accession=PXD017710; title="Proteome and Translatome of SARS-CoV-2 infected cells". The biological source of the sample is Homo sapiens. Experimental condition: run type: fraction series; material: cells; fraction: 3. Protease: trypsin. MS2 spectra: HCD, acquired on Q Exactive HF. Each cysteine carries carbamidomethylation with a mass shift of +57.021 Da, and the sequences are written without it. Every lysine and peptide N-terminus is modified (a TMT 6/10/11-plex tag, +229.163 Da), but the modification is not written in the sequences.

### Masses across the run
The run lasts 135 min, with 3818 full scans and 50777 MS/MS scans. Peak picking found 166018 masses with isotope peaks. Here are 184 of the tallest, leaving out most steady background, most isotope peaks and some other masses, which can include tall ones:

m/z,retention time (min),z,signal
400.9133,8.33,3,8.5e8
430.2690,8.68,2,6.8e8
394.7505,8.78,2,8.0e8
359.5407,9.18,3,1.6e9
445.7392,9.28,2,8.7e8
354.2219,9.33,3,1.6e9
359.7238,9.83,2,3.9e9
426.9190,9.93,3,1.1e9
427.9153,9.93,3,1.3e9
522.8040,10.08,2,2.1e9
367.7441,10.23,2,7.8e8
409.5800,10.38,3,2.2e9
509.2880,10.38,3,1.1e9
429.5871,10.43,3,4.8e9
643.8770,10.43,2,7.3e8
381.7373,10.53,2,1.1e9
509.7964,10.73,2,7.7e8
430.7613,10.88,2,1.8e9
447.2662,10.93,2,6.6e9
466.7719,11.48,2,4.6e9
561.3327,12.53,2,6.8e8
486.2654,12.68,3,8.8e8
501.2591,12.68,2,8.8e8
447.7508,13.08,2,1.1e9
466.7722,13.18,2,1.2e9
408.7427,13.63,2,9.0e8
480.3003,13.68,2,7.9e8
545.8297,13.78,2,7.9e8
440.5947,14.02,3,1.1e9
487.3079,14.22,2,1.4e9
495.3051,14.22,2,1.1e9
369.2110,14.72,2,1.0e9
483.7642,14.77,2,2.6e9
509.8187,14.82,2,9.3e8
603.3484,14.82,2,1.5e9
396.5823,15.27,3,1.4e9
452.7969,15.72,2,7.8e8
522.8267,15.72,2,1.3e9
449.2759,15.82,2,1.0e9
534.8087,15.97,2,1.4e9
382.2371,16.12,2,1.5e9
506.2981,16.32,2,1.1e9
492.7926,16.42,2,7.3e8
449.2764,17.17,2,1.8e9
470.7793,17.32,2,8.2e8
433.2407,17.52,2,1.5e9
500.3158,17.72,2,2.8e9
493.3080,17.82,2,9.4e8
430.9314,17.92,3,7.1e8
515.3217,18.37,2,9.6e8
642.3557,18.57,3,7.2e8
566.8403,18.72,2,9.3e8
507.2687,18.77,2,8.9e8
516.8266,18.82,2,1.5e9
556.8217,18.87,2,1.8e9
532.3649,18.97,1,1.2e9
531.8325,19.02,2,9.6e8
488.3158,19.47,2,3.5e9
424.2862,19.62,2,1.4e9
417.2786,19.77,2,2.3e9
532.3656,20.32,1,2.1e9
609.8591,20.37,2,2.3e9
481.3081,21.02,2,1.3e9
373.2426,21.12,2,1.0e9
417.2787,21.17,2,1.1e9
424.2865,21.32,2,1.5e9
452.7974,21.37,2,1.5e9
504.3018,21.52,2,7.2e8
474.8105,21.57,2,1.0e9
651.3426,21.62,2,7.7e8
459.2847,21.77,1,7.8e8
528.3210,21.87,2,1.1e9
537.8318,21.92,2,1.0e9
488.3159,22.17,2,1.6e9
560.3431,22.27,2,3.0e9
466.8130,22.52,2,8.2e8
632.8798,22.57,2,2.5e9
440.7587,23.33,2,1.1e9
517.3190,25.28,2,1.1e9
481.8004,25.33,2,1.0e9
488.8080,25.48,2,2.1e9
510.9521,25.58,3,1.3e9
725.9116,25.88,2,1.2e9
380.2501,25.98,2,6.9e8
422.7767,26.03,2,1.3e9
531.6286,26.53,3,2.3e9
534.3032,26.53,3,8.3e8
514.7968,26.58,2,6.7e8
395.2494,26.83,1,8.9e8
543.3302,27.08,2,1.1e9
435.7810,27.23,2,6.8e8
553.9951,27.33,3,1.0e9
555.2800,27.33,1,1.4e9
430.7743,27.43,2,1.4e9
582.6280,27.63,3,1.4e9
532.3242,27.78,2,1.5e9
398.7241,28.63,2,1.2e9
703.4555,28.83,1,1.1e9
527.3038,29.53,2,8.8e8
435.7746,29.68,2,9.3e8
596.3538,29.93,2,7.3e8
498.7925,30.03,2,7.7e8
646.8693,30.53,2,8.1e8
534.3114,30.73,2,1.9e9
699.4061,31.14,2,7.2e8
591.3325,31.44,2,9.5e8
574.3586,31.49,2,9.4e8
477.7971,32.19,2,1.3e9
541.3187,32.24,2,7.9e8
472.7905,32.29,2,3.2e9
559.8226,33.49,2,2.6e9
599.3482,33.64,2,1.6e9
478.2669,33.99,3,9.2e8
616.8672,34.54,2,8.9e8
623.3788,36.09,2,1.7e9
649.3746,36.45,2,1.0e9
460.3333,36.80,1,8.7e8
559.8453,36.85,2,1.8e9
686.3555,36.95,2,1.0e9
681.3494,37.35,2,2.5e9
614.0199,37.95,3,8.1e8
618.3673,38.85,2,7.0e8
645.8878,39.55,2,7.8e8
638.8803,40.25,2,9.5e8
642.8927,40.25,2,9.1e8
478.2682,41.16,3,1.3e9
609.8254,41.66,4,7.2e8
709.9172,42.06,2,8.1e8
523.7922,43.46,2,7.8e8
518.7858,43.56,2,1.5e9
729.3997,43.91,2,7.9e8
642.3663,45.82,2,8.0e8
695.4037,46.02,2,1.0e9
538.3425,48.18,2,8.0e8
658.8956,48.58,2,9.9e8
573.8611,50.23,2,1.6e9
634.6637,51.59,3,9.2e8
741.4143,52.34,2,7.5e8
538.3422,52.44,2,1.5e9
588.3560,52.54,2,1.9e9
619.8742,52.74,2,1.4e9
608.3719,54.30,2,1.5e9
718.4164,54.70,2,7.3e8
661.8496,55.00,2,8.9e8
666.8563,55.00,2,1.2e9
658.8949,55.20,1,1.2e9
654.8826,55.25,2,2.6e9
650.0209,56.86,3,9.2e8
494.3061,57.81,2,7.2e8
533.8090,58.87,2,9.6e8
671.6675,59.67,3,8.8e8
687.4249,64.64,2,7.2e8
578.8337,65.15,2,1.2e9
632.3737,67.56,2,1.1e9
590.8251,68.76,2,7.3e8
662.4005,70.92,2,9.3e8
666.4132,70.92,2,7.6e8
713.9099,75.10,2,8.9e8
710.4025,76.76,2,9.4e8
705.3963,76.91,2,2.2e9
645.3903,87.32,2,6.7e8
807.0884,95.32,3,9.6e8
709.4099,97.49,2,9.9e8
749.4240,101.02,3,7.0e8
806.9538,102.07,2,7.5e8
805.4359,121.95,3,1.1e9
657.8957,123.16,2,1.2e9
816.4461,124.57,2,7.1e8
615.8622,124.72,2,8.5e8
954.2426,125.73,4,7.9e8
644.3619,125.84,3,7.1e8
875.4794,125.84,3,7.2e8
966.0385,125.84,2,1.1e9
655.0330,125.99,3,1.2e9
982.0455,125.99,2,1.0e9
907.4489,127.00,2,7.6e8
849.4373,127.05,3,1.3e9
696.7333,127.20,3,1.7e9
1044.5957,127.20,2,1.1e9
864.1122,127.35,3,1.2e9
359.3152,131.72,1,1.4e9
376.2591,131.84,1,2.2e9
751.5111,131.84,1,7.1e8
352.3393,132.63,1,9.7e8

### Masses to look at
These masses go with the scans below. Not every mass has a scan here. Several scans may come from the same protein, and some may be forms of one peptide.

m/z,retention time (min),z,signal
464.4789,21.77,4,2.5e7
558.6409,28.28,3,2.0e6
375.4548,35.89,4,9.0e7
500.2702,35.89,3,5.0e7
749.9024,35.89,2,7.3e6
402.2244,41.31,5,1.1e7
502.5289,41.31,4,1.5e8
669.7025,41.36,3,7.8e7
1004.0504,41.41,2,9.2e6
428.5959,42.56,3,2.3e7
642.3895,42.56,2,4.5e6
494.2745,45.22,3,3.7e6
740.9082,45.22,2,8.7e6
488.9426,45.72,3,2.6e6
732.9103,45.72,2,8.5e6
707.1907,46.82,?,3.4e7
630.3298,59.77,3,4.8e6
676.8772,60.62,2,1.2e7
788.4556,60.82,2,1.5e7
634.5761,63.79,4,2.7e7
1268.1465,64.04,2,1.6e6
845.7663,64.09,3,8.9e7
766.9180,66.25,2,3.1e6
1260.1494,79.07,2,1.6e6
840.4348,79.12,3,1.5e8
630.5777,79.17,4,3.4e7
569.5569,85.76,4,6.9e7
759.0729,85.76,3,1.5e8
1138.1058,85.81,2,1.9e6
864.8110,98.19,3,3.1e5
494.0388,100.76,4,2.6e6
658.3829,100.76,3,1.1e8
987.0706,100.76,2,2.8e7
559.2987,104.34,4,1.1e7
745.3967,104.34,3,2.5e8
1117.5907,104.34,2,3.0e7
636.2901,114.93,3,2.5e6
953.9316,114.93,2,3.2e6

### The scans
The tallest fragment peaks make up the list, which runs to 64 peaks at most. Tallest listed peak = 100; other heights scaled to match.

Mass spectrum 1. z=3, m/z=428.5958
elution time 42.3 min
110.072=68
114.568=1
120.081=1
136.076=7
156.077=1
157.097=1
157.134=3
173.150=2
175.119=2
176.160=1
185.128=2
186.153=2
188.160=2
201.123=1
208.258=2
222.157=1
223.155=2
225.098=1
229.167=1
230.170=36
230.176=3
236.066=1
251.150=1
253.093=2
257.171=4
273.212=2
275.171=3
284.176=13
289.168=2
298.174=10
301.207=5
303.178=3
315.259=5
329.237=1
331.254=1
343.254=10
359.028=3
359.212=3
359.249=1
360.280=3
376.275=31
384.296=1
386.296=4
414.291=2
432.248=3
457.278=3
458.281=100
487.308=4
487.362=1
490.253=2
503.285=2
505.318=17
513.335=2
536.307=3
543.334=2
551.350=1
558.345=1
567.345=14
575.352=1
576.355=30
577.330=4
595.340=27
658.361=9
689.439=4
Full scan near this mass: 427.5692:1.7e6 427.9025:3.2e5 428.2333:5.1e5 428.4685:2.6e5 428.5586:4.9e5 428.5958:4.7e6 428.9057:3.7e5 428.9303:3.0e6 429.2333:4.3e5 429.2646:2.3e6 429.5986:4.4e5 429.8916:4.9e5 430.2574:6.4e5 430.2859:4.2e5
What each peak is:
mz,ion
376.28,y1 +K
505.32,y2 +E
576.36,y3 +A
689.44,y4 +L
343.25,b1 +L
458.28,b2 +D
595.34,b3 +H
298.17,b3^2
359.25,y1-NH3
487.31,y2-H2O
558.35,y3-H2O
577.33,b3-H2O
289.17,b3-H2O^2
315.26,a1
567.35,a3
157.13,internal LA-CO
185.13,internal LA
223.16,internal HL-CO
225.10,internal DH-CO
251.15,internal HL
253.09,internal DH
110.07,immonium H
230.17,intact tag
Candidates:
- LDHLAEK, firm, 99%

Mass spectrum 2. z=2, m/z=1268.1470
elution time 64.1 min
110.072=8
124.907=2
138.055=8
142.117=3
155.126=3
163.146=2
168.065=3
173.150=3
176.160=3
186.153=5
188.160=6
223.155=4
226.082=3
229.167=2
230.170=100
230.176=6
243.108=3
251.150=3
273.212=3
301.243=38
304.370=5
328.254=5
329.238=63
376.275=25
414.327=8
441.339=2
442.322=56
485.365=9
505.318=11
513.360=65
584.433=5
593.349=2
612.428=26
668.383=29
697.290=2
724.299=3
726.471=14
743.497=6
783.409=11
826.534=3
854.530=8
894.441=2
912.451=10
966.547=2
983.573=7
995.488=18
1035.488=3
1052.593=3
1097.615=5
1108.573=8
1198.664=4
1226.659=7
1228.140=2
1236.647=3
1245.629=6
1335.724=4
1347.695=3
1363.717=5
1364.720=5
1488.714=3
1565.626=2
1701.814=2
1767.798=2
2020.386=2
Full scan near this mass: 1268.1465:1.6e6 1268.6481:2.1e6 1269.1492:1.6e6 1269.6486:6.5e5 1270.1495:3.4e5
What each peak is:
mz,ion
376.28,y1 +K
505.32,y2 +E
668.38,y3 +Y
783.41,y4 +D
912.45,y5 +E
329.24,b1 +V
442.32,b2 +L
513.36,b3 +A
612.43,b4 +V
726.47,b5 +N
854.53,b6 +Q
983.57,b7 +E
1097.62,b8 +N
1226.66,b9 +E
1363.72,b10 +H
894.44,y5-H2O
995.49,y6-CH4SO
1108.57,y7-CH4SO
1245.63,y8-CH4SO
1488.71,y10-CH4SO
966.55,b7-NH3
301.24,a1
414.33,a2
485.37,a3
584.43,a4
826.53,a6
1198.66,a9
1335.72,a10
223.16,internal HL-CO
243.11,internal NQ
251.15,internal HL
110.07,immonium H
230.17,intact tag
1364.72,b10 isotope
Candidates:
- VLAVNQENEHLM[+15.9949]EDYEK, firm, 99%

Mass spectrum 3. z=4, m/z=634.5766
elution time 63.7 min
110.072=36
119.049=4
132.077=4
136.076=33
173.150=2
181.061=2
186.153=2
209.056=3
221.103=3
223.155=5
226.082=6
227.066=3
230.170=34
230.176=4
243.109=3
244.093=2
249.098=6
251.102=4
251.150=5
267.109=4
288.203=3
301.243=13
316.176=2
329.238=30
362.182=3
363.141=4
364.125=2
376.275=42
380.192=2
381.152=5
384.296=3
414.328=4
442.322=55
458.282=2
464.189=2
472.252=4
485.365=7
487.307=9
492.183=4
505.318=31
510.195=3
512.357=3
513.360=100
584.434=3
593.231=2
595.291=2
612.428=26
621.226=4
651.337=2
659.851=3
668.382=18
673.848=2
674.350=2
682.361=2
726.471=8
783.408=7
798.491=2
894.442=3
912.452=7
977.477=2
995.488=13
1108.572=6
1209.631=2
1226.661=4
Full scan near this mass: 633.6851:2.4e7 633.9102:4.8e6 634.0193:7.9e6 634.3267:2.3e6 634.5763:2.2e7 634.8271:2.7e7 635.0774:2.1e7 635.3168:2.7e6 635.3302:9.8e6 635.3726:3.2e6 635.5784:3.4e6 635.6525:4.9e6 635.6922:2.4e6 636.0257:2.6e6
The same neutral mass as scan 2, in a different charge state and at about the same time. The peaks in common include scan 2's b4, b5, b9, y1, y2, y3, y4 and y5.
What each peak is:
mz,ion
376.28,y1 +K
505.32,y2 +E
668.38,y3 +Y
783.41,y4 +D
912.45,y5 +E
329.24,b1 +V
442.32,b2 +L
513.36,b3 +A
612.43,b4 +V
726.47,b5 +N
1226.66,b9
682.36,b10^2 +H
487.31,y2-H2O
894.44,y5-H2O
995.49,y6-CH4SO
1108.57,y7-CH4SO
1209.63,b9-NH3
673.85,b10-NH3^2
301.24,a1
414.33,a2
485.37,a3
584.43,a4
223.16,internal HL-CO
226.08,internal EN-H2O
243.11,internal NQ
244.09,internal EN
249.10,internal EH-H2O
251.15,internal HL
267.11,internal EH
362.18,internal EHL-H2O
363.14,internal NEH-H2O
380.19,internal EHL
381.15,internal NEH
510.20,internal ENEH
110.07,immonium H
136.08,immonium Y
230.17,intact tag
674.35,b10-NH3^2 isotope
Candidates:
- VLAVNQENEHLM[+15.9949]EDYEK, firm, 99%

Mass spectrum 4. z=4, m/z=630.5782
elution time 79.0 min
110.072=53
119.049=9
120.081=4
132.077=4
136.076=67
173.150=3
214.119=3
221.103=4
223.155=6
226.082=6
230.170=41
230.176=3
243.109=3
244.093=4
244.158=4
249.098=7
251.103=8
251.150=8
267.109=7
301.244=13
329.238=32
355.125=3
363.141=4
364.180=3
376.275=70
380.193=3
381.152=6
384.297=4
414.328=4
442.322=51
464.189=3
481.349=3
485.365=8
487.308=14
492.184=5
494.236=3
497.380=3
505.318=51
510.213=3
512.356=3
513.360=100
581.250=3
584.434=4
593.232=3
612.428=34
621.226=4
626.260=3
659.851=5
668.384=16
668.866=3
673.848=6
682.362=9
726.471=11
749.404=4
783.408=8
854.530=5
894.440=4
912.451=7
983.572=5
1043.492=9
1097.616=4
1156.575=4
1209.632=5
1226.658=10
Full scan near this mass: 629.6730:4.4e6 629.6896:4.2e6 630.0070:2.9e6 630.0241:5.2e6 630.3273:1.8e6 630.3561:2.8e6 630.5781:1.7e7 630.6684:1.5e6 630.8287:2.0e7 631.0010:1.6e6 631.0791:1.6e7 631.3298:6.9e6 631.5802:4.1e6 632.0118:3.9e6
Against scan 3, the neutral mass is about 15.99 Da lighter. The peaks in common include that scan's b5, b9, b10^2, y1, y2, y3, y4 and y5.
What each peak is:
mz,ion
376.28,y1 +K
505.32,y2 +E
668.38,y3 +Y
783.41,y4 +D
912.45,y5 +E
1043.49,y6 +M
1156.58,y7 +L
329.24,b1 +V
442.32,b2 +L
513.36,b3 +A
612.43,b4 +V
726.47,b5 +N
854.53,b6 +Q
983.57,b7 +E
1097.62,b8 +N
1226.66,b9 +E
682.36,b10^2 +H
487.31,y2-H2O
244.16,y2-H2O^2
894.44,y5-H2O
1209.63,b9-NH3
673.85,b10-NH3^2
301.24,a1
414.33,a2
485.37,a3
584.43,a4
214.12,internal VN
223.16,internal HL-CO
226.08,internal EN-H2O
243.11,internal NQ
244.09,internal EN
249.10,internal EH-H2O
251.15,internal HL
267.11,internal EH
363.14,internal NEH-H2O
380.19,internal EHL
381.15,internal NEH
494.24,internal NEHL
110.07,immonium H
136.08,immonium Y
230.17,intact tag
Candidates:
- VLAVNQENEHLMEDYEK, firm, 99%

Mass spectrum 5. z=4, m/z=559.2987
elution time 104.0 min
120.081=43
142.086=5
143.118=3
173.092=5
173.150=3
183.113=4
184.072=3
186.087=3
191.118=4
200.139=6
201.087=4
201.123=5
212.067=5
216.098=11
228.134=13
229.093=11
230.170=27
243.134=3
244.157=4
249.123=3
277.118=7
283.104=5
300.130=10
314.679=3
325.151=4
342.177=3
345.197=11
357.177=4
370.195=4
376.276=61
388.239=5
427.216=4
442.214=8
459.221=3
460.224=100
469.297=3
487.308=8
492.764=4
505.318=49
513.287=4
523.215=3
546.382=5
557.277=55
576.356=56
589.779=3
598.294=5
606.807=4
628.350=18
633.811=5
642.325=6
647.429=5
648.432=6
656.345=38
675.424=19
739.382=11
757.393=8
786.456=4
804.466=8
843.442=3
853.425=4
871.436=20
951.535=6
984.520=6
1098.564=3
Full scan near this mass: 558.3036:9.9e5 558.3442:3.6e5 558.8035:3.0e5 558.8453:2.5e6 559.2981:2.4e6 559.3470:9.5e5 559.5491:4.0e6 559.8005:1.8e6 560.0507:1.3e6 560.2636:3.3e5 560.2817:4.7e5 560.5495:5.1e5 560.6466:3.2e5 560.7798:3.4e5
What each peak is:
mz,ion
376.28,y1 +K
505.32,y2 +E
576.36,y3 +A
675.42,y4 +V
804.47,y5 +E
951.54,y6 +F
345.20,b1 +D
460.22,b2 +D
557.28,b3 +P
656.35,b4 +V
757.39,b5 +T
871.44,b6 +N
984.52,b7 +L
1098.56,b8 +N
487.31,y2-H2O
244.16,y2-H2O^2
786.46,y5-H2O
442.21,b2-H2O
853.43,b6-H2O
628.35,a4
843.44,a6
173.09,internal AE-CO
183.11,internal VT-H2O
186.09,internal NA
200.14,internal NL-CO
201.09,internal AE
201.12,internal VT
216.10,internal TN
228.13,internal NL
229.09,internal NN
249.12,internal FE-CO
277.12,internal FE
300.13,internal NNA
342.18,internal NLN
120.08,immonium F
230.17,intact tag
Candidates:
- DDPVTNLNNAFEVAEK, firm, 99%

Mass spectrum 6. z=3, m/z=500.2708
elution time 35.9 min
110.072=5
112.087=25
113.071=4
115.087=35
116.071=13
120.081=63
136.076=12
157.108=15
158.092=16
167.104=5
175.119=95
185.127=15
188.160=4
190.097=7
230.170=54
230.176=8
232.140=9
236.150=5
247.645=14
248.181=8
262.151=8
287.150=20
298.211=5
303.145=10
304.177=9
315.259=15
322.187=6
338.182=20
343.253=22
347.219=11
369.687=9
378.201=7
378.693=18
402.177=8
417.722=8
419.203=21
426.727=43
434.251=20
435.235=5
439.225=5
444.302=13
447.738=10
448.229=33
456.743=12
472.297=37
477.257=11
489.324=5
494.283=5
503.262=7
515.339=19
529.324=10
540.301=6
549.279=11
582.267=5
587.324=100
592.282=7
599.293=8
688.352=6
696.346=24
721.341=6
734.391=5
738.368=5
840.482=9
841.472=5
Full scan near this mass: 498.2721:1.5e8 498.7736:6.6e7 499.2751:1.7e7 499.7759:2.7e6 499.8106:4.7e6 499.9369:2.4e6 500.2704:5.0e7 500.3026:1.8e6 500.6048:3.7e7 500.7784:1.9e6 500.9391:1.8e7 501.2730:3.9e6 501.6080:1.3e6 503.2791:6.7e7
What each peak is:
mz,ion
175.12,y1 +R
494.28,y3 +YR
247.65,y3^2
456.74,y6^2 +FRD
343.25,b1 +L
472.30,b2 +E
587.32,b3 +D
734.39,b4 +F
503.26,b6^2 +RD
157.11,y1-H2O
158.09,y1-NH3
477.26,y3-NH3
592.28,y4-NH3
447.74,y6-H2O^2
448.23,y6-NH3^2
315.26,a1
444.30,a2
304.18,internal FR
419.20,internal DFR
582.27,internal FRDY
112.09,immonium R-NH3
120.08,immonium F
136.08,immonium Y
230.17,intact tag
Candidates:
- LEDFRDYRR, firm, 99%

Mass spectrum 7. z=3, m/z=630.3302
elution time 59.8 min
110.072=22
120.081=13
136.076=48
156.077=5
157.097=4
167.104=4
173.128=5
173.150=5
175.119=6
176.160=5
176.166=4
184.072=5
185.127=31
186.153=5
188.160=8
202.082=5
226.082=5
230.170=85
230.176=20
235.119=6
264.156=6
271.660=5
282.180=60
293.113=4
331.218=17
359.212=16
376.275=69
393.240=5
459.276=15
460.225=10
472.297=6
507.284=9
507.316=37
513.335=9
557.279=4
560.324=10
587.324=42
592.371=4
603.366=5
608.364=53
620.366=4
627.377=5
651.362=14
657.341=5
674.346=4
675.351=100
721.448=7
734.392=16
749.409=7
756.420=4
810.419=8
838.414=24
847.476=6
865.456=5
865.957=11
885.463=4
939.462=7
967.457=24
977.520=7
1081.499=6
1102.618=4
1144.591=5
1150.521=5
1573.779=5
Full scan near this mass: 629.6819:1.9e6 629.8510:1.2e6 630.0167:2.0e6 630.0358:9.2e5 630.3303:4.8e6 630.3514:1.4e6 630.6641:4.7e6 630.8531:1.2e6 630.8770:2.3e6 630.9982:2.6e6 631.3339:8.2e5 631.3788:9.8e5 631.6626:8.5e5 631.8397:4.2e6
What each peak is:
mz,ion
376.28,y1 +K
507.32,y2 +M
608.36,y3 +T
721.45,y4 +L
331.22,b1 +T
459.28,b2 +Q
560.32,b3 +T
675.35,b4 +D
838.41,b5 +Y
967.46,b6 +E
1081.50,b7 +N
657.34,b4-H2O
1150.52,b8-H2O
810.42,a5
939.46,a6
184.07,internal NS-H2O
202.08,internal NS
293.11,internal YE
136.08,immonium Y
230.17,intact tag
Candidates:
- TQTDYENSLTMK, firm, 99%

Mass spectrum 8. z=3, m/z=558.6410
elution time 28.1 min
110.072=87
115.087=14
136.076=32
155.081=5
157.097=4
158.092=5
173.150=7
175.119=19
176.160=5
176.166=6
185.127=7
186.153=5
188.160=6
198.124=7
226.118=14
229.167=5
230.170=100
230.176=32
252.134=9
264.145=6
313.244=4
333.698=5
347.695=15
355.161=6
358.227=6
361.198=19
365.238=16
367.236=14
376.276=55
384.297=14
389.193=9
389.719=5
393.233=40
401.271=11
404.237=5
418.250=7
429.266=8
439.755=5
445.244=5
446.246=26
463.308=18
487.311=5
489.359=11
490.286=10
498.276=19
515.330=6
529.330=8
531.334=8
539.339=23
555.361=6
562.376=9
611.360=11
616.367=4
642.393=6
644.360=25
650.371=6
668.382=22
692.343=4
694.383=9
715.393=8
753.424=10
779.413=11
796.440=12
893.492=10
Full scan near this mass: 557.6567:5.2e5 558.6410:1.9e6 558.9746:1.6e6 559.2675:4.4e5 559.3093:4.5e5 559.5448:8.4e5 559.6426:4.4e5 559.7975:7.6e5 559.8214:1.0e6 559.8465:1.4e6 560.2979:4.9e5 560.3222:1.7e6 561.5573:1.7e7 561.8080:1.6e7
What each peak is:
mz,ion
376.28,y1 +K
539.34,y2 +Y
668.38,y3 +E
796.44,y4 +Q
893.49,y5 +P
393.23,b1 +Y
490.29,b2 +P
644.36,b4 +PG
650.37,y3-H2O
779.41,y4-NH3
389.72,y4-H2O^2
365.24,a1
616.37,a4
252.13,internal PPG
355.16,internal PQE
389.19,internal PPGH
110.07,immonium H
136.08,immonium Y
230.17,intact tag
Candidates:
- YPPGHPQEYK, firm, 99%

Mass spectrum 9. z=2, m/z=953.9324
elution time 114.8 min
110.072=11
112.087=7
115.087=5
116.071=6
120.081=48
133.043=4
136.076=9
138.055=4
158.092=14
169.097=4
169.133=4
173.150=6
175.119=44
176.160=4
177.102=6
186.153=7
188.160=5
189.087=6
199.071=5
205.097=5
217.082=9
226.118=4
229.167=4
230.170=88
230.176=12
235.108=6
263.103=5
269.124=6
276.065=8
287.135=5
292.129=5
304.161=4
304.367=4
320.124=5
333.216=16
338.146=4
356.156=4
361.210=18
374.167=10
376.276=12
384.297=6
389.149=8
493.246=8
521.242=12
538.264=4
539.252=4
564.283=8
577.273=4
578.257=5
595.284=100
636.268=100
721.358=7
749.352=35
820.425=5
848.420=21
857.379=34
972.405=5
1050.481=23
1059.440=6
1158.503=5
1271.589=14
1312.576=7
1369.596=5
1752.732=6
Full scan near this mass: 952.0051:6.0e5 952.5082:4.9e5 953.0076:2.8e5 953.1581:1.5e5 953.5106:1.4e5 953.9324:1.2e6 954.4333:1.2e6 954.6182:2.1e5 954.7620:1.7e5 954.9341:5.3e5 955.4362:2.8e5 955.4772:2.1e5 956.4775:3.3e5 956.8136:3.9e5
What each peak is:
mz,ion
175.12,y1 +R
304.16,y2 +E
538.26,y4 +FS
595.28,y5 +G
857.38,y7 +FD
972.41,y8 +D
1059.44,y9 +S
1158.50,y10 +V
1271.59,y11 +L
361.21,b1 +M
521.24,b2 +C
636.27,b3 +D
749.35,b4 +L
848.42,b5 +V
1050.48,b7 +SD
1312.58,b9 +FD
1369.60,b10 +G
158.09,y1-NH3
287.14,y2-NH3
374.17,y3-NH3
577.27,y5-H2O
578.26,y5-NH3
333.22,a1
493.25,a2
721.36,a4
820.43,a5
177.10,internal GF-CO
189.09,internal SE-CO
199.07,internal SE-H2O
205.10,internal GF
217.08,internal SE
235.11,internal FS
263.10,internal DF
276.07,internal CD
292.13,internal GFS
320.12,internal FDG
389.15,internal CDL
112.09,immonium R-NH3
120.08,immonium F
133.04,immonium C(cam)
230.17,intact tag
Candidates:
- MCDLVSDFDGFSER, firm, 99%

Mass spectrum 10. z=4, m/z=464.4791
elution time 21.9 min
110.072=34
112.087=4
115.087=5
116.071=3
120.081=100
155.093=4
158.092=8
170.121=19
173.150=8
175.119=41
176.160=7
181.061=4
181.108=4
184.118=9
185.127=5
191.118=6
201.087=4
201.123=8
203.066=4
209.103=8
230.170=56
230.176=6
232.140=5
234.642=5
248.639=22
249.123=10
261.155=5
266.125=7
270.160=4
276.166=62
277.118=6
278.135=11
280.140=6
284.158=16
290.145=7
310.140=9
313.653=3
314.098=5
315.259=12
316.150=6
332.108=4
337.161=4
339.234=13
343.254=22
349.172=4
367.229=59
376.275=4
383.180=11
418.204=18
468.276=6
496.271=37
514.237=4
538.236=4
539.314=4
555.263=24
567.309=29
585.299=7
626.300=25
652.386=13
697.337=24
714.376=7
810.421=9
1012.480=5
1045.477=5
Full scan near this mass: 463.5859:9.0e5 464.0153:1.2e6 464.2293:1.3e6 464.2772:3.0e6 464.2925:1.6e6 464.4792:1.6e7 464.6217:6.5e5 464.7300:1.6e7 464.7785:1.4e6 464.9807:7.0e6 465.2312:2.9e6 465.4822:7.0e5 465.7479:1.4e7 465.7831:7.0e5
What each peak is:
mz,ion
175.12,y1 +R
290.15,y2 +D
418.20,y3 +Q
555.26,y4 +H
278.14,y4^2
626.30,y5 +A
313.65,y5^2
697.34,y6 +A
349.17,y6^2
810.42,y7 +L
1012.48,y9 +SD
367.23,b1 +H
184.12,b1^2
496.27,b2 +E
248.64,b2^2
567.31,b3 +A
284.16,b3^2
714.38,b4 +F
1045.48,b7 +ESD
158.09,y1-NH3
538.24,y4-NH3
514.24,b7-H2O^2
339.23,a1
468.28,a2
539.31,a3
181.11,internal AH-CO
185.13,internal LA
201.09,internal EA
203.07,internal SD
209.10,internal AH
249.12,internal FE-CO
266.13,internal HQ
277.12,internal FE
280.14,internal AAH
314.10,internal ESD-H2O
316.15,internal SDL
332.11,internal ESD
337.16,internal AHQ
110.07,immonium H
112.09,immonium R-NH3
120.08,immonium F
230.17,intact tag
Candidates:
- HEAFESDLAAHQDR, firm, 99%

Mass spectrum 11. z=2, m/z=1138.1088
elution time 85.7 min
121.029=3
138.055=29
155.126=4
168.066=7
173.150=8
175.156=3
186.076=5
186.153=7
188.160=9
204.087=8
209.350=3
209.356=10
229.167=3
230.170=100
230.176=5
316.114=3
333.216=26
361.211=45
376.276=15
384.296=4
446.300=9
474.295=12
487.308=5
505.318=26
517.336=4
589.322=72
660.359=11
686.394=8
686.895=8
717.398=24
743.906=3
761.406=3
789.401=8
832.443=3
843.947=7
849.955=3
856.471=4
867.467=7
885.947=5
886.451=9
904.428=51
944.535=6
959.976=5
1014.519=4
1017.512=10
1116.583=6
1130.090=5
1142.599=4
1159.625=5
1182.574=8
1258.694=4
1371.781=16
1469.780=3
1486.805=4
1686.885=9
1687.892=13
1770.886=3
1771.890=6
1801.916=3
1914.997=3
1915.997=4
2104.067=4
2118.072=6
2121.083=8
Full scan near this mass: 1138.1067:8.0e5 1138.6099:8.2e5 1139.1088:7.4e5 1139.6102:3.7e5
What each peak is:
mz,ion
376.28,y1 +K
505.32,y2 +E
717.40,y4 +PD
944.54,y6 +AR
1159.63,y8 +NT
1258.69,y9 +V
1371.78,y10 +I
686.39,y10^2
1486.81,y11 +D
743.91,y11^2
1686.89,y13 +AE
843.95,y13^2
1801.92,y14 +D
1915.00,y15 +L
361.21,b1 +M
474.30,b2 +L
589.32,b3 +D
660.36,b4 +A
789.40,b5 +E
904.43,b6 +D
1017.51,b7 +I
1116.58,b8 +V
1770.89,b14
885.95,b14^2
487.31,y2-H2O
856.47,y5-NH3
1142.60,y8-NH3
1469.78,y11-NH3
333.22,a1
446.30,a2
761.41,a5
316.11,internal DAE
230.17,intact tag
686.90,y10^2 isotope
886.45,b14^2 isotope
1687.89,y13 isotope
1771.89,b14 isotope
1916.00,y15 isotope
Candidates:
- MLDAEDIVNTARPDEK, firm, 99%

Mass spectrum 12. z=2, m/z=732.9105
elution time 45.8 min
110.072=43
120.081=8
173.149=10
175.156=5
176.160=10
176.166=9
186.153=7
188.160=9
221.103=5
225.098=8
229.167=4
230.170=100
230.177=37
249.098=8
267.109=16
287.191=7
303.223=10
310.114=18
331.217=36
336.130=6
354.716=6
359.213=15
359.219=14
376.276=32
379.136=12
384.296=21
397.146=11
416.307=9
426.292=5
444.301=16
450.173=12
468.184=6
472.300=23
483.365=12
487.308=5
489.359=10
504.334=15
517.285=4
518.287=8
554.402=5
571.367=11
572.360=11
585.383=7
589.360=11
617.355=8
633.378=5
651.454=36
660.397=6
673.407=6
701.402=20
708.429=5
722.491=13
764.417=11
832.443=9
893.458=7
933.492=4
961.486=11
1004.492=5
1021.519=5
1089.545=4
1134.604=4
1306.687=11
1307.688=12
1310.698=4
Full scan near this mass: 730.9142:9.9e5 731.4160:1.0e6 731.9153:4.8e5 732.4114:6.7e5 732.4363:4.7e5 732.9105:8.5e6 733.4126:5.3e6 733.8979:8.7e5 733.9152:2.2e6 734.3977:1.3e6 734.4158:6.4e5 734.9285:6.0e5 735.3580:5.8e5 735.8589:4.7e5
What each peak is:
mz,ion
376.28,y1 +K
504.33,y2 +Q
633.38,y3 +Q[+0.9840]
764.42,y4 +M
893.46,y5 +E
1021.52,y6 +Q
1134.60,y7 +I
331.22,b1 +T
444.30,b2 +I
572.36,b3 +Q
701.40,b4 +E
832.44,b5 +M
961.49,b6 +Q[+0.9840]
1089.55,b7 +Q
487.31,y2-NH3
1004.49,y6-NH3
426.29,b2-H2O
303.22,a1
416.31,a2
673.41,a4
933.49,a6
230.17,intact tag
Candidates:
- TIQEMQ[+0.9840]QK, firm, 99%

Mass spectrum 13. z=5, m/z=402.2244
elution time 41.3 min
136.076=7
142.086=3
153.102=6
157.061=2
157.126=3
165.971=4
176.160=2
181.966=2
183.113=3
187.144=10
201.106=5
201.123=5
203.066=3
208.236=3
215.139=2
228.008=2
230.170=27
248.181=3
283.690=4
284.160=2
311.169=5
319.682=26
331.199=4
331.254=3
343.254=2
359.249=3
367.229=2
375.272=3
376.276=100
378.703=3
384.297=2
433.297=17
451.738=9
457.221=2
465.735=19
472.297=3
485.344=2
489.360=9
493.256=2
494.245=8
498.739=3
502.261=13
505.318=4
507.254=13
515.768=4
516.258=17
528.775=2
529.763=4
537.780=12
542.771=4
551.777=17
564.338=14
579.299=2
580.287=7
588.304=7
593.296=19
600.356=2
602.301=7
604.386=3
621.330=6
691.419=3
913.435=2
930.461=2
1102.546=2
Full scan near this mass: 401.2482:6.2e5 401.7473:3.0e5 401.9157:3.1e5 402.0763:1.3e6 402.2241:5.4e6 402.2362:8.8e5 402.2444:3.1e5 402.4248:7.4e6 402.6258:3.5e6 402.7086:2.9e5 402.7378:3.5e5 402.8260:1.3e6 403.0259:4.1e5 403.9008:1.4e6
What each peak is:
mz,ion
376.28,y1 +K
489.36,y2 +I
604.39,y3 +D
691.42,y4 +S
367.23,b1 +H
319.68,b3^2 +RD
930.46,b5 +YE
465.74,b5^2
516.26,b6^2 +T
1102.55,b7 +A
551.78,b7^2
602.30,b8^2 +T
359.25,y1-NH3
505.32,b2-H2O
621.33,b3-NH3
311.17,b3-NH3^2
913.44,b5-NH3
457.22,b5-NH3^2
507.25,b6-H2O^2
542.77,b7-H2O^2
593.30,b8-H2O^2
183.11,internal LS-H2O
187.14,internal TL-CO
201.12,internal LS
203.07,internal SD
215.14,internal TL
136.08,immonium Y
230.17,intact tag
Candidates:
- HRDYETATLSDIK, firm, 99%

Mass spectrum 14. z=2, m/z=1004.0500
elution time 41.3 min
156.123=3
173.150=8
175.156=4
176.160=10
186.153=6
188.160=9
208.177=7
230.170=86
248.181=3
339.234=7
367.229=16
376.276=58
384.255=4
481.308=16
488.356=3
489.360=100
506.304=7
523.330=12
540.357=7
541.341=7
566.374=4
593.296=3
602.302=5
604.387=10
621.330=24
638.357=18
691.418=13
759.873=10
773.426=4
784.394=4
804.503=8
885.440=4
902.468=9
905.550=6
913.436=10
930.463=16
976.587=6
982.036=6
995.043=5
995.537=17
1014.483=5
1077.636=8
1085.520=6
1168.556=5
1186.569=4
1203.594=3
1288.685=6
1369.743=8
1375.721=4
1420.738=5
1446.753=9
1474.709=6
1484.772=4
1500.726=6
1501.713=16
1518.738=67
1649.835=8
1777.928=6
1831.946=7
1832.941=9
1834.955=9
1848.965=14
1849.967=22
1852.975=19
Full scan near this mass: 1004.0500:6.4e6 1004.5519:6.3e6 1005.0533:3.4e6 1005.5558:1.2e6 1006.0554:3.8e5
Same neutral mass as scan 13, at another charge and at about the same time. Recurring here: that scan's b1, b5, b8^2, y1, y2, y3 and y4.
What each peak is:
mz,ion
376.28,y1 +K
489.36,y2 +I
604.39,y3 +D
691.42,y4 +S
804.50,y5 +L
905.55,y6 +T
976.59,y7 +A
1077.64,y8 +T
1369.74,y10 +YE
1484.77,y11 +D
367.23,b1 +H
523.33,b2 +R
638.36,b3 +D
930.46,b5 +YE
1203.59,b8 +TAT
602.30,b8^2
1518.74,b11 +LSD
759.87,b11^2
506.30,b2-NH3
621.33,b3-NH3
784.39,b4-NH3
913.44,b5-NH3
1014.48,b6-NH3
1085.52,b7-NH3
1186.57,b8-NH3
593.30,b8-H2O^2
1500.73,b11-H2O
1501.71,b11-NH3
339.23,a1
902.47,a5
995.04,prec-H2O^2
995.54,prec-NH3^2
230.17,intact tag
Candidates:
- HRDYETATLSDIK, firm, 99%

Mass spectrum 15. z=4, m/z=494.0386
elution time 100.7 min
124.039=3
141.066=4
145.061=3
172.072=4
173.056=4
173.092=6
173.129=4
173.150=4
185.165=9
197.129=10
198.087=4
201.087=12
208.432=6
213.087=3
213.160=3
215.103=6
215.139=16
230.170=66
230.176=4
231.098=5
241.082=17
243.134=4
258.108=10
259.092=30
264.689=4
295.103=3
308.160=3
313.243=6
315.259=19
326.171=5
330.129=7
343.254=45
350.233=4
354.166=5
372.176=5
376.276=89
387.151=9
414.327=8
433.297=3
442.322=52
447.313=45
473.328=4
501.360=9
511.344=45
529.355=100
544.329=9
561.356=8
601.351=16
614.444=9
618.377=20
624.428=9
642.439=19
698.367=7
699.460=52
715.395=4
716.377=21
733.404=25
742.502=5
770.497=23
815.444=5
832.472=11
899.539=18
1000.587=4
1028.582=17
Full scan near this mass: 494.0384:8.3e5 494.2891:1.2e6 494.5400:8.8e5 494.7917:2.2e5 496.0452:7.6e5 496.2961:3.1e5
What each peak is:
mz,ion
376.28,y1 +K
447.31,y2 +A
561.36,y3 +N
618.38,y4 +G
733.40,y5 +D
832.47,y6 +V
343.25,b1 +L
442.32,b2 +V
529.36,b3 +S
642.44,b4 +I
699.46,b5 +G
770.50,b6 +A
899.54,b7 +E
1028.58,b8 +E
544.33,y3-NH3
601.35,y4-NH3
715.40,y5-H2O
716.38,y5-NH3
815.44,y6-NH3
511.34,b3-H2O
624.43,b4-H2O
315.26,a1
414.33,a2
501.36,a3
614.44,a4
742.50,a6
1000.59,a8
145.06,internal DG-CO
172.07,internal GN
173.06,internal DG
173.09,internal AE-CO
185.17,internal IV-CO
201.09,internal AE
213.16,internal IV
215.10,internal VD
215.14,internal EI-CO
231.10,internal EE-CO
241.08,internal EE-H2O
243.13,internal EI
258.11,internal GAE
259.09,internal EE
330.13,internal AEE
354.17,internal EEI-H2O
372.18,internal EEI
387.15,internal GAEE
230.17,intact tag
Candidates:
- LVSIGAEEIVDGNAK, firm, 99%

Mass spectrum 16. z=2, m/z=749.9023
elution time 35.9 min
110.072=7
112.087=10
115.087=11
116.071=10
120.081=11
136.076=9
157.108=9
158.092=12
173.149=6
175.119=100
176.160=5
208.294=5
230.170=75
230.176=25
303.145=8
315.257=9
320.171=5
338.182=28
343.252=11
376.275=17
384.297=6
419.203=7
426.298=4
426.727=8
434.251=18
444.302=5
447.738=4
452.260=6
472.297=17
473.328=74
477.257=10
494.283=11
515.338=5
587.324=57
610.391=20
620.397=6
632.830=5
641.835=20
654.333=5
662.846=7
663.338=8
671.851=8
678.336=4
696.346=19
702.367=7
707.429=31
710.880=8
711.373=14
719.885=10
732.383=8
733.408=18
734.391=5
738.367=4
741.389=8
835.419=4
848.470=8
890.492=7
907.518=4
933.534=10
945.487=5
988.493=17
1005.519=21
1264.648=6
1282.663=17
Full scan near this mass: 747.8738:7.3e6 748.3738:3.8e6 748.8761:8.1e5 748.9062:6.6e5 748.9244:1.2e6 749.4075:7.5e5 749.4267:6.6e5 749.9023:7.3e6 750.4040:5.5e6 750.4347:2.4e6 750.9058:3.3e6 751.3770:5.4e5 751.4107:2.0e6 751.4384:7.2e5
Same neutral mass as scan 6, at another charge and at about the same time. Shared peaks include that scan's b1, b2, b3, b4, y1 and y3.
What each peak is:
mz,ion
175.12,y1 +R
494.28,y3 +YR
343.25,b1 +L
472.30,b2 +E
587.32,b3 +D
734.39,b4 +F
890.49,b5 +R
1005.52,b6 +D
662.85,b8^2 +YR
157.11,y1-H2O
158.09,y1-NH3
477.26,y3-NH3
447.74,y6-H2O^2
988.49,b6-NH3
654.33,b8-NH3^2
315.26,a1
444.30,a2
741.39,prec-NH3^2
419.20,internal DFR
112.09,immonium R-NH3
120.08,immonium F
136.08,immonium Y
230.17,intact tag
Candidates:
- LEDFRDYRR, firm, 99%

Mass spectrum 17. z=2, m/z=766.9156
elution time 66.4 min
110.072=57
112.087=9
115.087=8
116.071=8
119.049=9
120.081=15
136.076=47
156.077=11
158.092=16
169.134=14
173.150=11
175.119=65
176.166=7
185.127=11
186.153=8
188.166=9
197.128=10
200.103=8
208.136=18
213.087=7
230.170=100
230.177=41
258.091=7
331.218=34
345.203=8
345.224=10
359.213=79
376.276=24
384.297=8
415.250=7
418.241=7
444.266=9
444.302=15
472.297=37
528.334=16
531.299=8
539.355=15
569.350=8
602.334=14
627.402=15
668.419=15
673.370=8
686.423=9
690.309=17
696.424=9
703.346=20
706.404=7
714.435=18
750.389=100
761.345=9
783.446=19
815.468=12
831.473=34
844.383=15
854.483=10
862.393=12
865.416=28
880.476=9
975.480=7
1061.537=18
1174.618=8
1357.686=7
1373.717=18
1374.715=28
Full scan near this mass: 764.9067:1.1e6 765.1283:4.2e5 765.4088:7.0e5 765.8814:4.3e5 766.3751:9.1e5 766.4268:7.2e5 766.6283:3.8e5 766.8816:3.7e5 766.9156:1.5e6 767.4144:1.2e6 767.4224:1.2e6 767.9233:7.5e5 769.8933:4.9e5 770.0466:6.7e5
What each peak is:
mz,ion
175.12,y1 +R
750.39,y6
865.42,y7 +N[+0.9840]
1061.54,y9 +PV
1174.62,y10 +L
359.21,b1 +E
472.30,b2 +L
569.35,b3 +P
668.42,b4 +V
783.45,b5 +N[+0.9840]
854.48,b6 +A
158.09,y1-NH3
331.22,a1
444.30,a2
112.09,immonium R-NH3
136.08,immonium Y
230.17,intact tag
Candidates:
- ELPVN[+0.9840]AQNYVR, firm, 99%

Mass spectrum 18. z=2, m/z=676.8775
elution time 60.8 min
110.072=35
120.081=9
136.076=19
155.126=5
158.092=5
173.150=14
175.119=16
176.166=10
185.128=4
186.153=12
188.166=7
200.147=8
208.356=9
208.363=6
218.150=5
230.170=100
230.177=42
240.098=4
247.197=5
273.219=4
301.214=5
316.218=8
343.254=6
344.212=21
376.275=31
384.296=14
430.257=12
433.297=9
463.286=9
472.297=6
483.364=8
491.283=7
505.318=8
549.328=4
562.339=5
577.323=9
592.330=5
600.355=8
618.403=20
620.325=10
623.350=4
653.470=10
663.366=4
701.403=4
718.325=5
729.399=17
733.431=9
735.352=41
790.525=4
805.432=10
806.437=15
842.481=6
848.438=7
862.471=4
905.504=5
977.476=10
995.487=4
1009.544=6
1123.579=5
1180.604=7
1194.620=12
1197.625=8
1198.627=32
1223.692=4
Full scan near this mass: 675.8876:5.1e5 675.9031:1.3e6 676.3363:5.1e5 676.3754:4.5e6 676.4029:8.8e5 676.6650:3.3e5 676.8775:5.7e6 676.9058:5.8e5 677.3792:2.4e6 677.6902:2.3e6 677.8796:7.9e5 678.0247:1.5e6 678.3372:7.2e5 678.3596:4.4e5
What each peak is:
mz,ion
376.28,y1 +K
505.32,y2 +E
618.40,y3 +L
733.43,y4 +D
862.47,y5 +E
1009.54,y6 +F
344.21,b1 +N
491.28,b2 +F
620.33,b3 +E
735.35,b4 +D
848.44,b5 +L
977.48,b6 +E
718.33,b4-NH3
316.22,a1
463.29,a2
592.33,a3
120.08,immonium F
230.17,intact tag
Candidates:
- NFEDLEK, firm, 99%

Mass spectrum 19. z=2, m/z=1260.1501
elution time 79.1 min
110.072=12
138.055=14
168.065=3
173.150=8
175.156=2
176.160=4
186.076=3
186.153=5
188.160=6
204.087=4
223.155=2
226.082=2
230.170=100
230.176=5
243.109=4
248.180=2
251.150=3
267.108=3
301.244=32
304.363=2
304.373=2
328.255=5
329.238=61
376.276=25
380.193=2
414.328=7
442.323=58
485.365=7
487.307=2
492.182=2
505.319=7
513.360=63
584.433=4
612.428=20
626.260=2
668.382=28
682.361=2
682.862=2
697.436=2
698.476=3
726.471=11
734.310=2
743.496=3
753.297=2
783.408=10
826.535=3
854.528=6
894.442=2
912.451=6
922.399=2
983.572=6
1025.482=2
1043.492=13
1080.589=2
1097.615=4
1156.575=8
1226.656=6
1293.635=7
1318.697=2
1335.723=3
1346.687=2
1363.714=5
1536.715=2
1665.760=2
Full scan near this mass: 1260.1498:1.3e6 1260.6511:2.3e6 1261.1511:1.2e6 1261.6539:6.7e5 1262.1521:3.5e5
The same neutral mass as scan 4, at another charge and at about the same time. The peaks in common include scan 4's b10^2, y1, y2, y3, y4, y5, y6 and y7.
What each peak is:
mz,ion
376.28,y1 +K
505.32,y2 +E
668.38,y3 +Y
783.41,y4 +D
912.45,y5 +E
1043.49,y6 +M
1156.58,y7 +L
1293.64,y8 +H
1536.72,y10 +NE
1665.76,y11 +E
329.24,b1 +V
442.32,b2 +L
513.36,b3 +A
612.43,b4 +V
726.47,b5 +N
854.53,b6 +Q
983.57,b7 +E
1097.62,b8 +N
1226.66,b9 +E
1363.71,b10 +H
682.36,b10^2
487.31,y2-H2O
894.44,y5-H2O
1025.48,y6-H2O
1080.59,b8-NH3
1346.69,b10-NH3
301.24,a1
414.33,a2
485.37,a3
584.43,a4
698.48,a5
826.54,a6
1335.72,a10
223.16,internal HL-CO
243.11,internal NQ
251.15,internal HL
267.11,internal EH
380.19,internal EHL
110.07,immonium H
230.17,intact tag
682.86,b10^2 isotope
Candidates:
- VLAVNQENEHLMEDYEK, firm, 99%

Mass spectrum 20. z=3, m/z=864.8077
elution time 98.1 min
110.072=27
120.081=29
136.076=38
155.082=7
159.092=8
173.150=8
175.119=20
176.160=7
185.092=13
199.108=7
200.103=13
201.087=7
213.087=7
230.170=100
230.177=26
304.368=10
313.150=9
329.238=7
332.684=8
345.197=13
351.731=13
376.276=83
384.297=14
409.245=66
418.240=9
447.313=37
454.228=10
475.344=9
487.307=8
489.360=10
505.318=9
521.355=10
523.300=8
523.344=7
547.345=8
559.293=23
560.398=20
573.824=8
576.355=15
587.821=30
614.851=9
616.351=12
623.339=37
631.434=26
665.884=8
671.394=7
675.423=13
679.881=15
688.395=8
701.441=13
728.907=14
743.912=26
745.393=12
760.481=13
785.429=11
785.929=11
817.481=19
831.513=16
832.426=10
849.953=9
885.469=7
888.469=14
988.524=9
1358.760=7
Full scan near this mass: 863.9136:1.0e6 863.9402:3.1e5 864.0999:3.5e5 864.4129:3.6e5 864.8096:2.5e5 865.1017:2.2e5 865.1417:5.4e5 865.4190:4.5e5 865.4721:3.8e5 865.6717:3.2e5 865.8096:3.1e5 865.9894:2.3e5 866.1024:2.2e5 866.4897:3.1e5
Relative to scan 5, this peptide measures about 358.24 Da heavier. The peaks in common include scan 5's y1, y2, y3 and y4.
What each peak is:
mz,ion
376.28,y1 +K
505.32,y2 +E
576.36,y3 +A
675.42,y4 +V
888.47,y14^2
351.73,b2^2 +KD
817.48,b3 +D
409.25,b3^2
614.85,b7^2
671.39,b8^2 +L
728.91,b9^2 +N[+0.9840]
785.93,b10^2 +N
487.31,y2-H2O
120.08,immonium F
230.17,intact tag
Candidates:
- KDDPVTNLN[+0.9840]NAFEVAEK, good, 95%

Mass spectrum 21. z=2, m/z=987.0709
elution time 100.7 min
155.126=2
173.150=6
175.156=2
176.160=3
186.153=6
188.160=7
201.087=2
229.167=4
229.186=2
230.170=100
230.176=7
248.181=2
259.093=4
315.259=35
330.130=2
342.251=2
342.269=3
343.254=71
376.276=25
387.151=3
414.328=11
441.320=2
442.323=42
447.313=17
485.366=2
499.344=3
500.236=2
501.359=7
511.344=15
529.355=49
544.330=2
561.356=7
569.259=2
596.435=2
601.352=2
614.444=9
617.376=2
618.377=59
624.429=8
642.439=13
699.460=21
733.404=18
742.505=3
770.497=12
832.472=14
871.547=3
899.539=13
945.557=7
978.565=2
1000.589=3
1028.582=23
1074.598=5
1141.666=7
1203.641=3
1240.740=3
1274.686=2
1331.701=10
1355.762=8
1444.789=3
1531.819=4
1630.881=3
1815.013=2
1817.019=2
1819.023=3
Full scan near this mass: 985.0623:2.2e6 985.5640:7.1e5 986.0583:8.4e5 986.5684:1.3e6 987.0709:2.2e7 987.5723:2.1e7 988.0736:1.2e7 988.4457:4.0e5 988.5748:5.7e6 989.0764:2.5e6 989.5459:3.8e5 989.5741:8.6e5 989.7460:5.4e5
Same neutral mass as scan 15, at another charge and at about the same time. Recurring here: scan 15's b7, b8, y1, y2, y3, y4, y5 and y6.
What each peak is:
mz,ion
376.28,y1 +K
447.31,y2 +A
561.36,y3 +N
618.38,y4 +G
733.40,y5 +D
832.47,y6 +V
945.56,y7 +I
1074.60,y8 +E
1203.64,y9 +E
1274.69,y10 +A
1331.70,y11 +G
1444.79,y12 +I
1531.82,y13 +S
1630.88,y14 +V
343.25,b1 +L
442.32,b2 +V
529.36,b3 +S
642.44,b4 +I
699.46,b5 +G
770.50,b6 +A
899.54,b7 +E
1028.58,b8 +E
1141.67,b9 +I
1240.74,b10 +V
1355.76,b11 +D
544.33,y3-NH3
601.35,y4-NH3
511.34,b3-H2O
624.43,b4-H2O
315.26,a1
414.33,a2
501.36,a3
614.44,a4
742.51,a6
871.55,a7
1000.59,a8
978.57,prec-NH3^2
201.09,internal AE
259.09,internal EE
330.13,internal AEE
387.15,internal GAEE
230.17,intact tag
Candidates:
- LVSIGAEEIVDGNAK, firm, 99%

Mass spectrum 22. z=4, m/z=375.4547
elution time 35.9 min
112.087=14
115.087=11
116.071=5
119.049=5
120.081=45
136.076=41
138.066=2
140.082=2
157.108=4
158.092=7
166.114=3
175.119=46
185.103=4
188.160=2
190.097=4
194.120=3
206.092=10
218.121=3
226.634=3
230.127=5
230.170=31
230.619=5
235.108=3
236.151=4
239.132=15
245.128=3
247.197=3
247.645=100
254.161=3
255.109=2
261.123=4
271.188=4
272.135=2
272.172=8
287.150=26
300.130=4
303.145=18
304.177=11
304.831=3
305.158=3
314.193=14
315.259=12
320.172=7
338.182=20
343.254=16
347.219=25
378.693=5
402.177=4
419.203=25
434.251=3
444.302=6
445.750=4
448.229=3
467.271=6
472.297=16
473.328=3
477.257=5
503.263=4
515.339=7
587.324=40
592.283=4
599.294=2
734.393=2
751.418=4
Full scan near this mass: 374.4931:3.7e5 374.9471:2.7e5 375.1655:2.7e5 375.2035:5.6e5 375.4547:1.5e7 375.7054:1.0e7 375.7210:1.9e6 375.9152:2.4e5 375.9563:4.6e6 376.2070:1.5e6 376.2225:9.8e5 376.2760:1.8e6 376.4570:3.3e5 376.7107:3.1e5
Same neutral mass as scan 16, at another charge and at about the same time. The peaks in common include that scan's b1, b2, b3, b4 and y1.
What each peak is:
mz,ion
175.12,y1 +R
166.11,y2^2 +R
247.65,y3^2 +Y
305.16,y4^2 +D
304.83,y6^3 +FR
343.25,b1 +L
472.30,b2 +E
587.32,b3 +D
734.39,b4 +F
445.75,b5^2 +R
503.26,b6^2 +D
157.11,y1-H2O
158.09,y1-NH3
314.19,y2-NH3
477.26,y3-NH3
239.13,y3-NH3^2
592.28,y4-NH3
448.23,y6-NH3^2
315.26,a1
444.30,a2
272.14,internal RD
304.18,internal FR
320.17,internal YR
419.20,internal DFR
112.09,immonium R-NH3
120.08,immonium F
136.08,immonium Y
230.17,intact tag
Candidates:
- LEDFRDYRR, firm, 99%

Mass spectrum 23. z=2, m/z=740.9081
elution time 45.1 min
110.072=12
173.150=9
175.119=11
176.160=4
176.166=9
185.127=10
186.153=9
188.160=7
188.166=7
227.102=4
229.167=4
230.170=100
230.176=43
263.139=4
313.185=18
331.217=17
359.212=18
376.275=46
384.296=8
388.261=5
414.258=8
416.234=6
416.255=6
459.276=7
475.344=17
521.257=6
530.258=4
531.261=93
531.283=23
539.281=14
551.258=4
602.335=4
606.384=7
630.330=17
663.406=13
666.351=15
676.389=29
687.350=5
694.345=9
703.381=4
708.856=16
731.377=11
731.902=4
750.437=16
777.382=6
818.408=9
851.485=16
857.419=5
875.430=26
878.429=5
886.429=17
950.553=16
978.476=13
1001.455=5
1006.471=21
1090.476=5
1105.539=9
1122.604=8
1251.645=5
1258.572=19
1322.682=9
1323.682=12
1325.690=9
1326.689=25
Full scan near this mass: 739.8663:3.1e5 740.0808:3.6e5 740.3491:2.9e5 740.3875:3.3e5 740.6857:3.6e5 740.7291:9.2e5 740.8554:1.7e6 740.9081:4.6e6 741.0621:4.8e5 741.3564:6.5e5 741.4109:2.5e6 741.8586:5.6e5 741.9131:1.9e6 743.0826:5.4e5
What each peak is:
mz,ion
376.28,y1 +K
475.34,y2 +V
606.38,y3 +M
663.41,y4 +G
750.44,y5 +S
851.49,y6 +T
950.55,y7 +V
1122.60,y9 +GD
359.21,b1 +E
416.23,b2 +G
531.26,b3 +D
630.33,b4 +V
731.38,b5 +T
818.41,b6 +S
875.43,b7 +G
1006.47,b8 +M
1105.54,b9 +V
857.42,b7-H2O
331.22,a1
602.34,a4
703.38,a5
978.48,a8
731.90,prec-H2O^2
230.17,intact tag
Candidates:
- EGDVTSGMVK, firm, 99%

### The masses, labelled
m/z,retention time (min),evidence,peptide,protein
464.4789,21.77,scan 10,HEAFESDLAAHQDR,ACTN4 (or a close relative)
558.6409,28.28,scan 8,YPPGHPQEYK,ANO6
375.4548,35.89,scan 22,LEDFRDYRR,ACTN4 (or a close relative)
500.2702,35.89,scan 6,LEDFRDYRR,ACTN4 (or a close relative)
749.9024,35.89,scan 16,LEDFRDYRR,ACTN4 (or a close relative)
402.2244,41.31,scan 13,HRDYETATLSDIK,ACTN4
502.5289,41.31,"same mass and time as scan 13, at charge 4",HRDYETATLSDIK,ACTN4
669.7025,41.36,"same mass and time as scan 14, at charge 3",HRDYETATLSDIK,ACTN4
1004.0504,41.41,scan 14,HRDYETATLSDIK,ACTN4
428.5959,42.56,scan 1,LDHLAEK,ACTN4 (or a close relative)
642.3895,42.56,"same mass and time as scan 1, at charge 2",LDHLAEK,ACTN4 (or a close relative)
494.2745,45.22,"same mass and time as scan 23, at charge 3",EGDVTSGMVK,ZFR
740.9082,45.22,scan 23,EGDVTSGMVK,ZFR
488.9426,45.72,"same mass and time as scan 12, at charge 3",TIQEMQ[+0.9840]QK,ACTN4
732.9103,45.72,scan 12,TIQEMQ[+0.9840]QK,ACTN4
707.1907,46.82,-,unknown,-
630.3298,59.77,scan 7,TQTDYENSLTMK,ANO6
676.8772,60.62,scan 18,NFEDLEK,NEXN
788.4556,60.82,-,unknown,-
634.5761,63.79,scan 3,VLAVNQENEHLM[+15.9949]EDYEK,ACTN4
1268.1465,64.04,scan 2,VLAVNQENEHLM[+15.9949]EDYEK,ACTN4
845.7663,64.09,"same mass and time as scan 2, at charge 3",VLAVNQENEHLM[+15.9949]EDYEK,ACTN4
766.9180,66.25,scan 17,ELPVN[+0.9840]AQNYVR,ADSS2
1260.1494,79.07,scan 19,VLAVNQENEHLMEDYEK,ACTN4
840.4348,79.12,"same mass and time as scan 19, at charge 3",VLAVNQENEHLMEDYEK,ACTN4
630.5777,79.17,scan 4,VLAVNQENEHLMEDYEK,ACTN4
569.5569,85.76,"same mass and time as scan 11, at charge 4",MLDAEDIVNTARPDEK,ACTN4
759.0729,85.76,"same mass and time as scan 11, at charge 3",MLDAEDIVNTARPDEK,ACTN4
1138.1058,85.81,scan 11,MLDAEDIVNTARPDEK,ACTN4
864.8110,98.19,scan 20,KDDPVTNLN[+0.9840]NAFEVAEK,ACTN4
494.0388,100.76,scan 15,LVSIGAEEIVDGNAK,ACTN4
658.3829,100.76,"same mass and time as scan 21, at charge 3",LVSIGAEEIVDGNAK,ACTN4
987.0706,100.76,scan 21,LVSIGAEEIVDGNAK,ACTN4
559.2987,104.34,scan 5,DDPVTNLNNAFEVAEK,ACTN4
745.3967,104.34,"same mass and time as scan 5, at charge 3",DDPVTNLNNAFEVAEK,ACTN4
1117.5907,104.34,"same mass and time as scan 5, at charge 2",DDPVTNLNNAFEVAEK,ACTN4
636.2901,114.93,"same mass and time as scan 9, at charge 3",MCDLVSDFDGFSER,ADSS2
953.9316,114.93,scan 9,MCDLVSDFDGFSER,ADSS2

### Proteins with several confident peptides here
- Scans 1, 2, 3, 4, 5, 6, 10, 11, 12, 13, 14, 15, 16, 19, 20, 21 and 22: 10 peptides of Alpha-actinin-4 (ACTN4, O43707). These scans cover residues 126-140, 217-233, 240-255, 284-300, 324-340, 411-417, 438-450 and 456-469 of its 911 residues. 3 of the peptides could also come from a close relative.
- Scans 7 and 8: 2 peptides of Anoctamin-6 (ANO6, Q4KMQ2). These scans cover residues 542-553 and 813-822 of its 910 residues.
- Scans 9 and 17: 2 peptides of Adenylosuccinate synthetase isozyme 2 (ADSS2, P30520). These scans cover residues 181-194 and 420-430 of its 456 residues.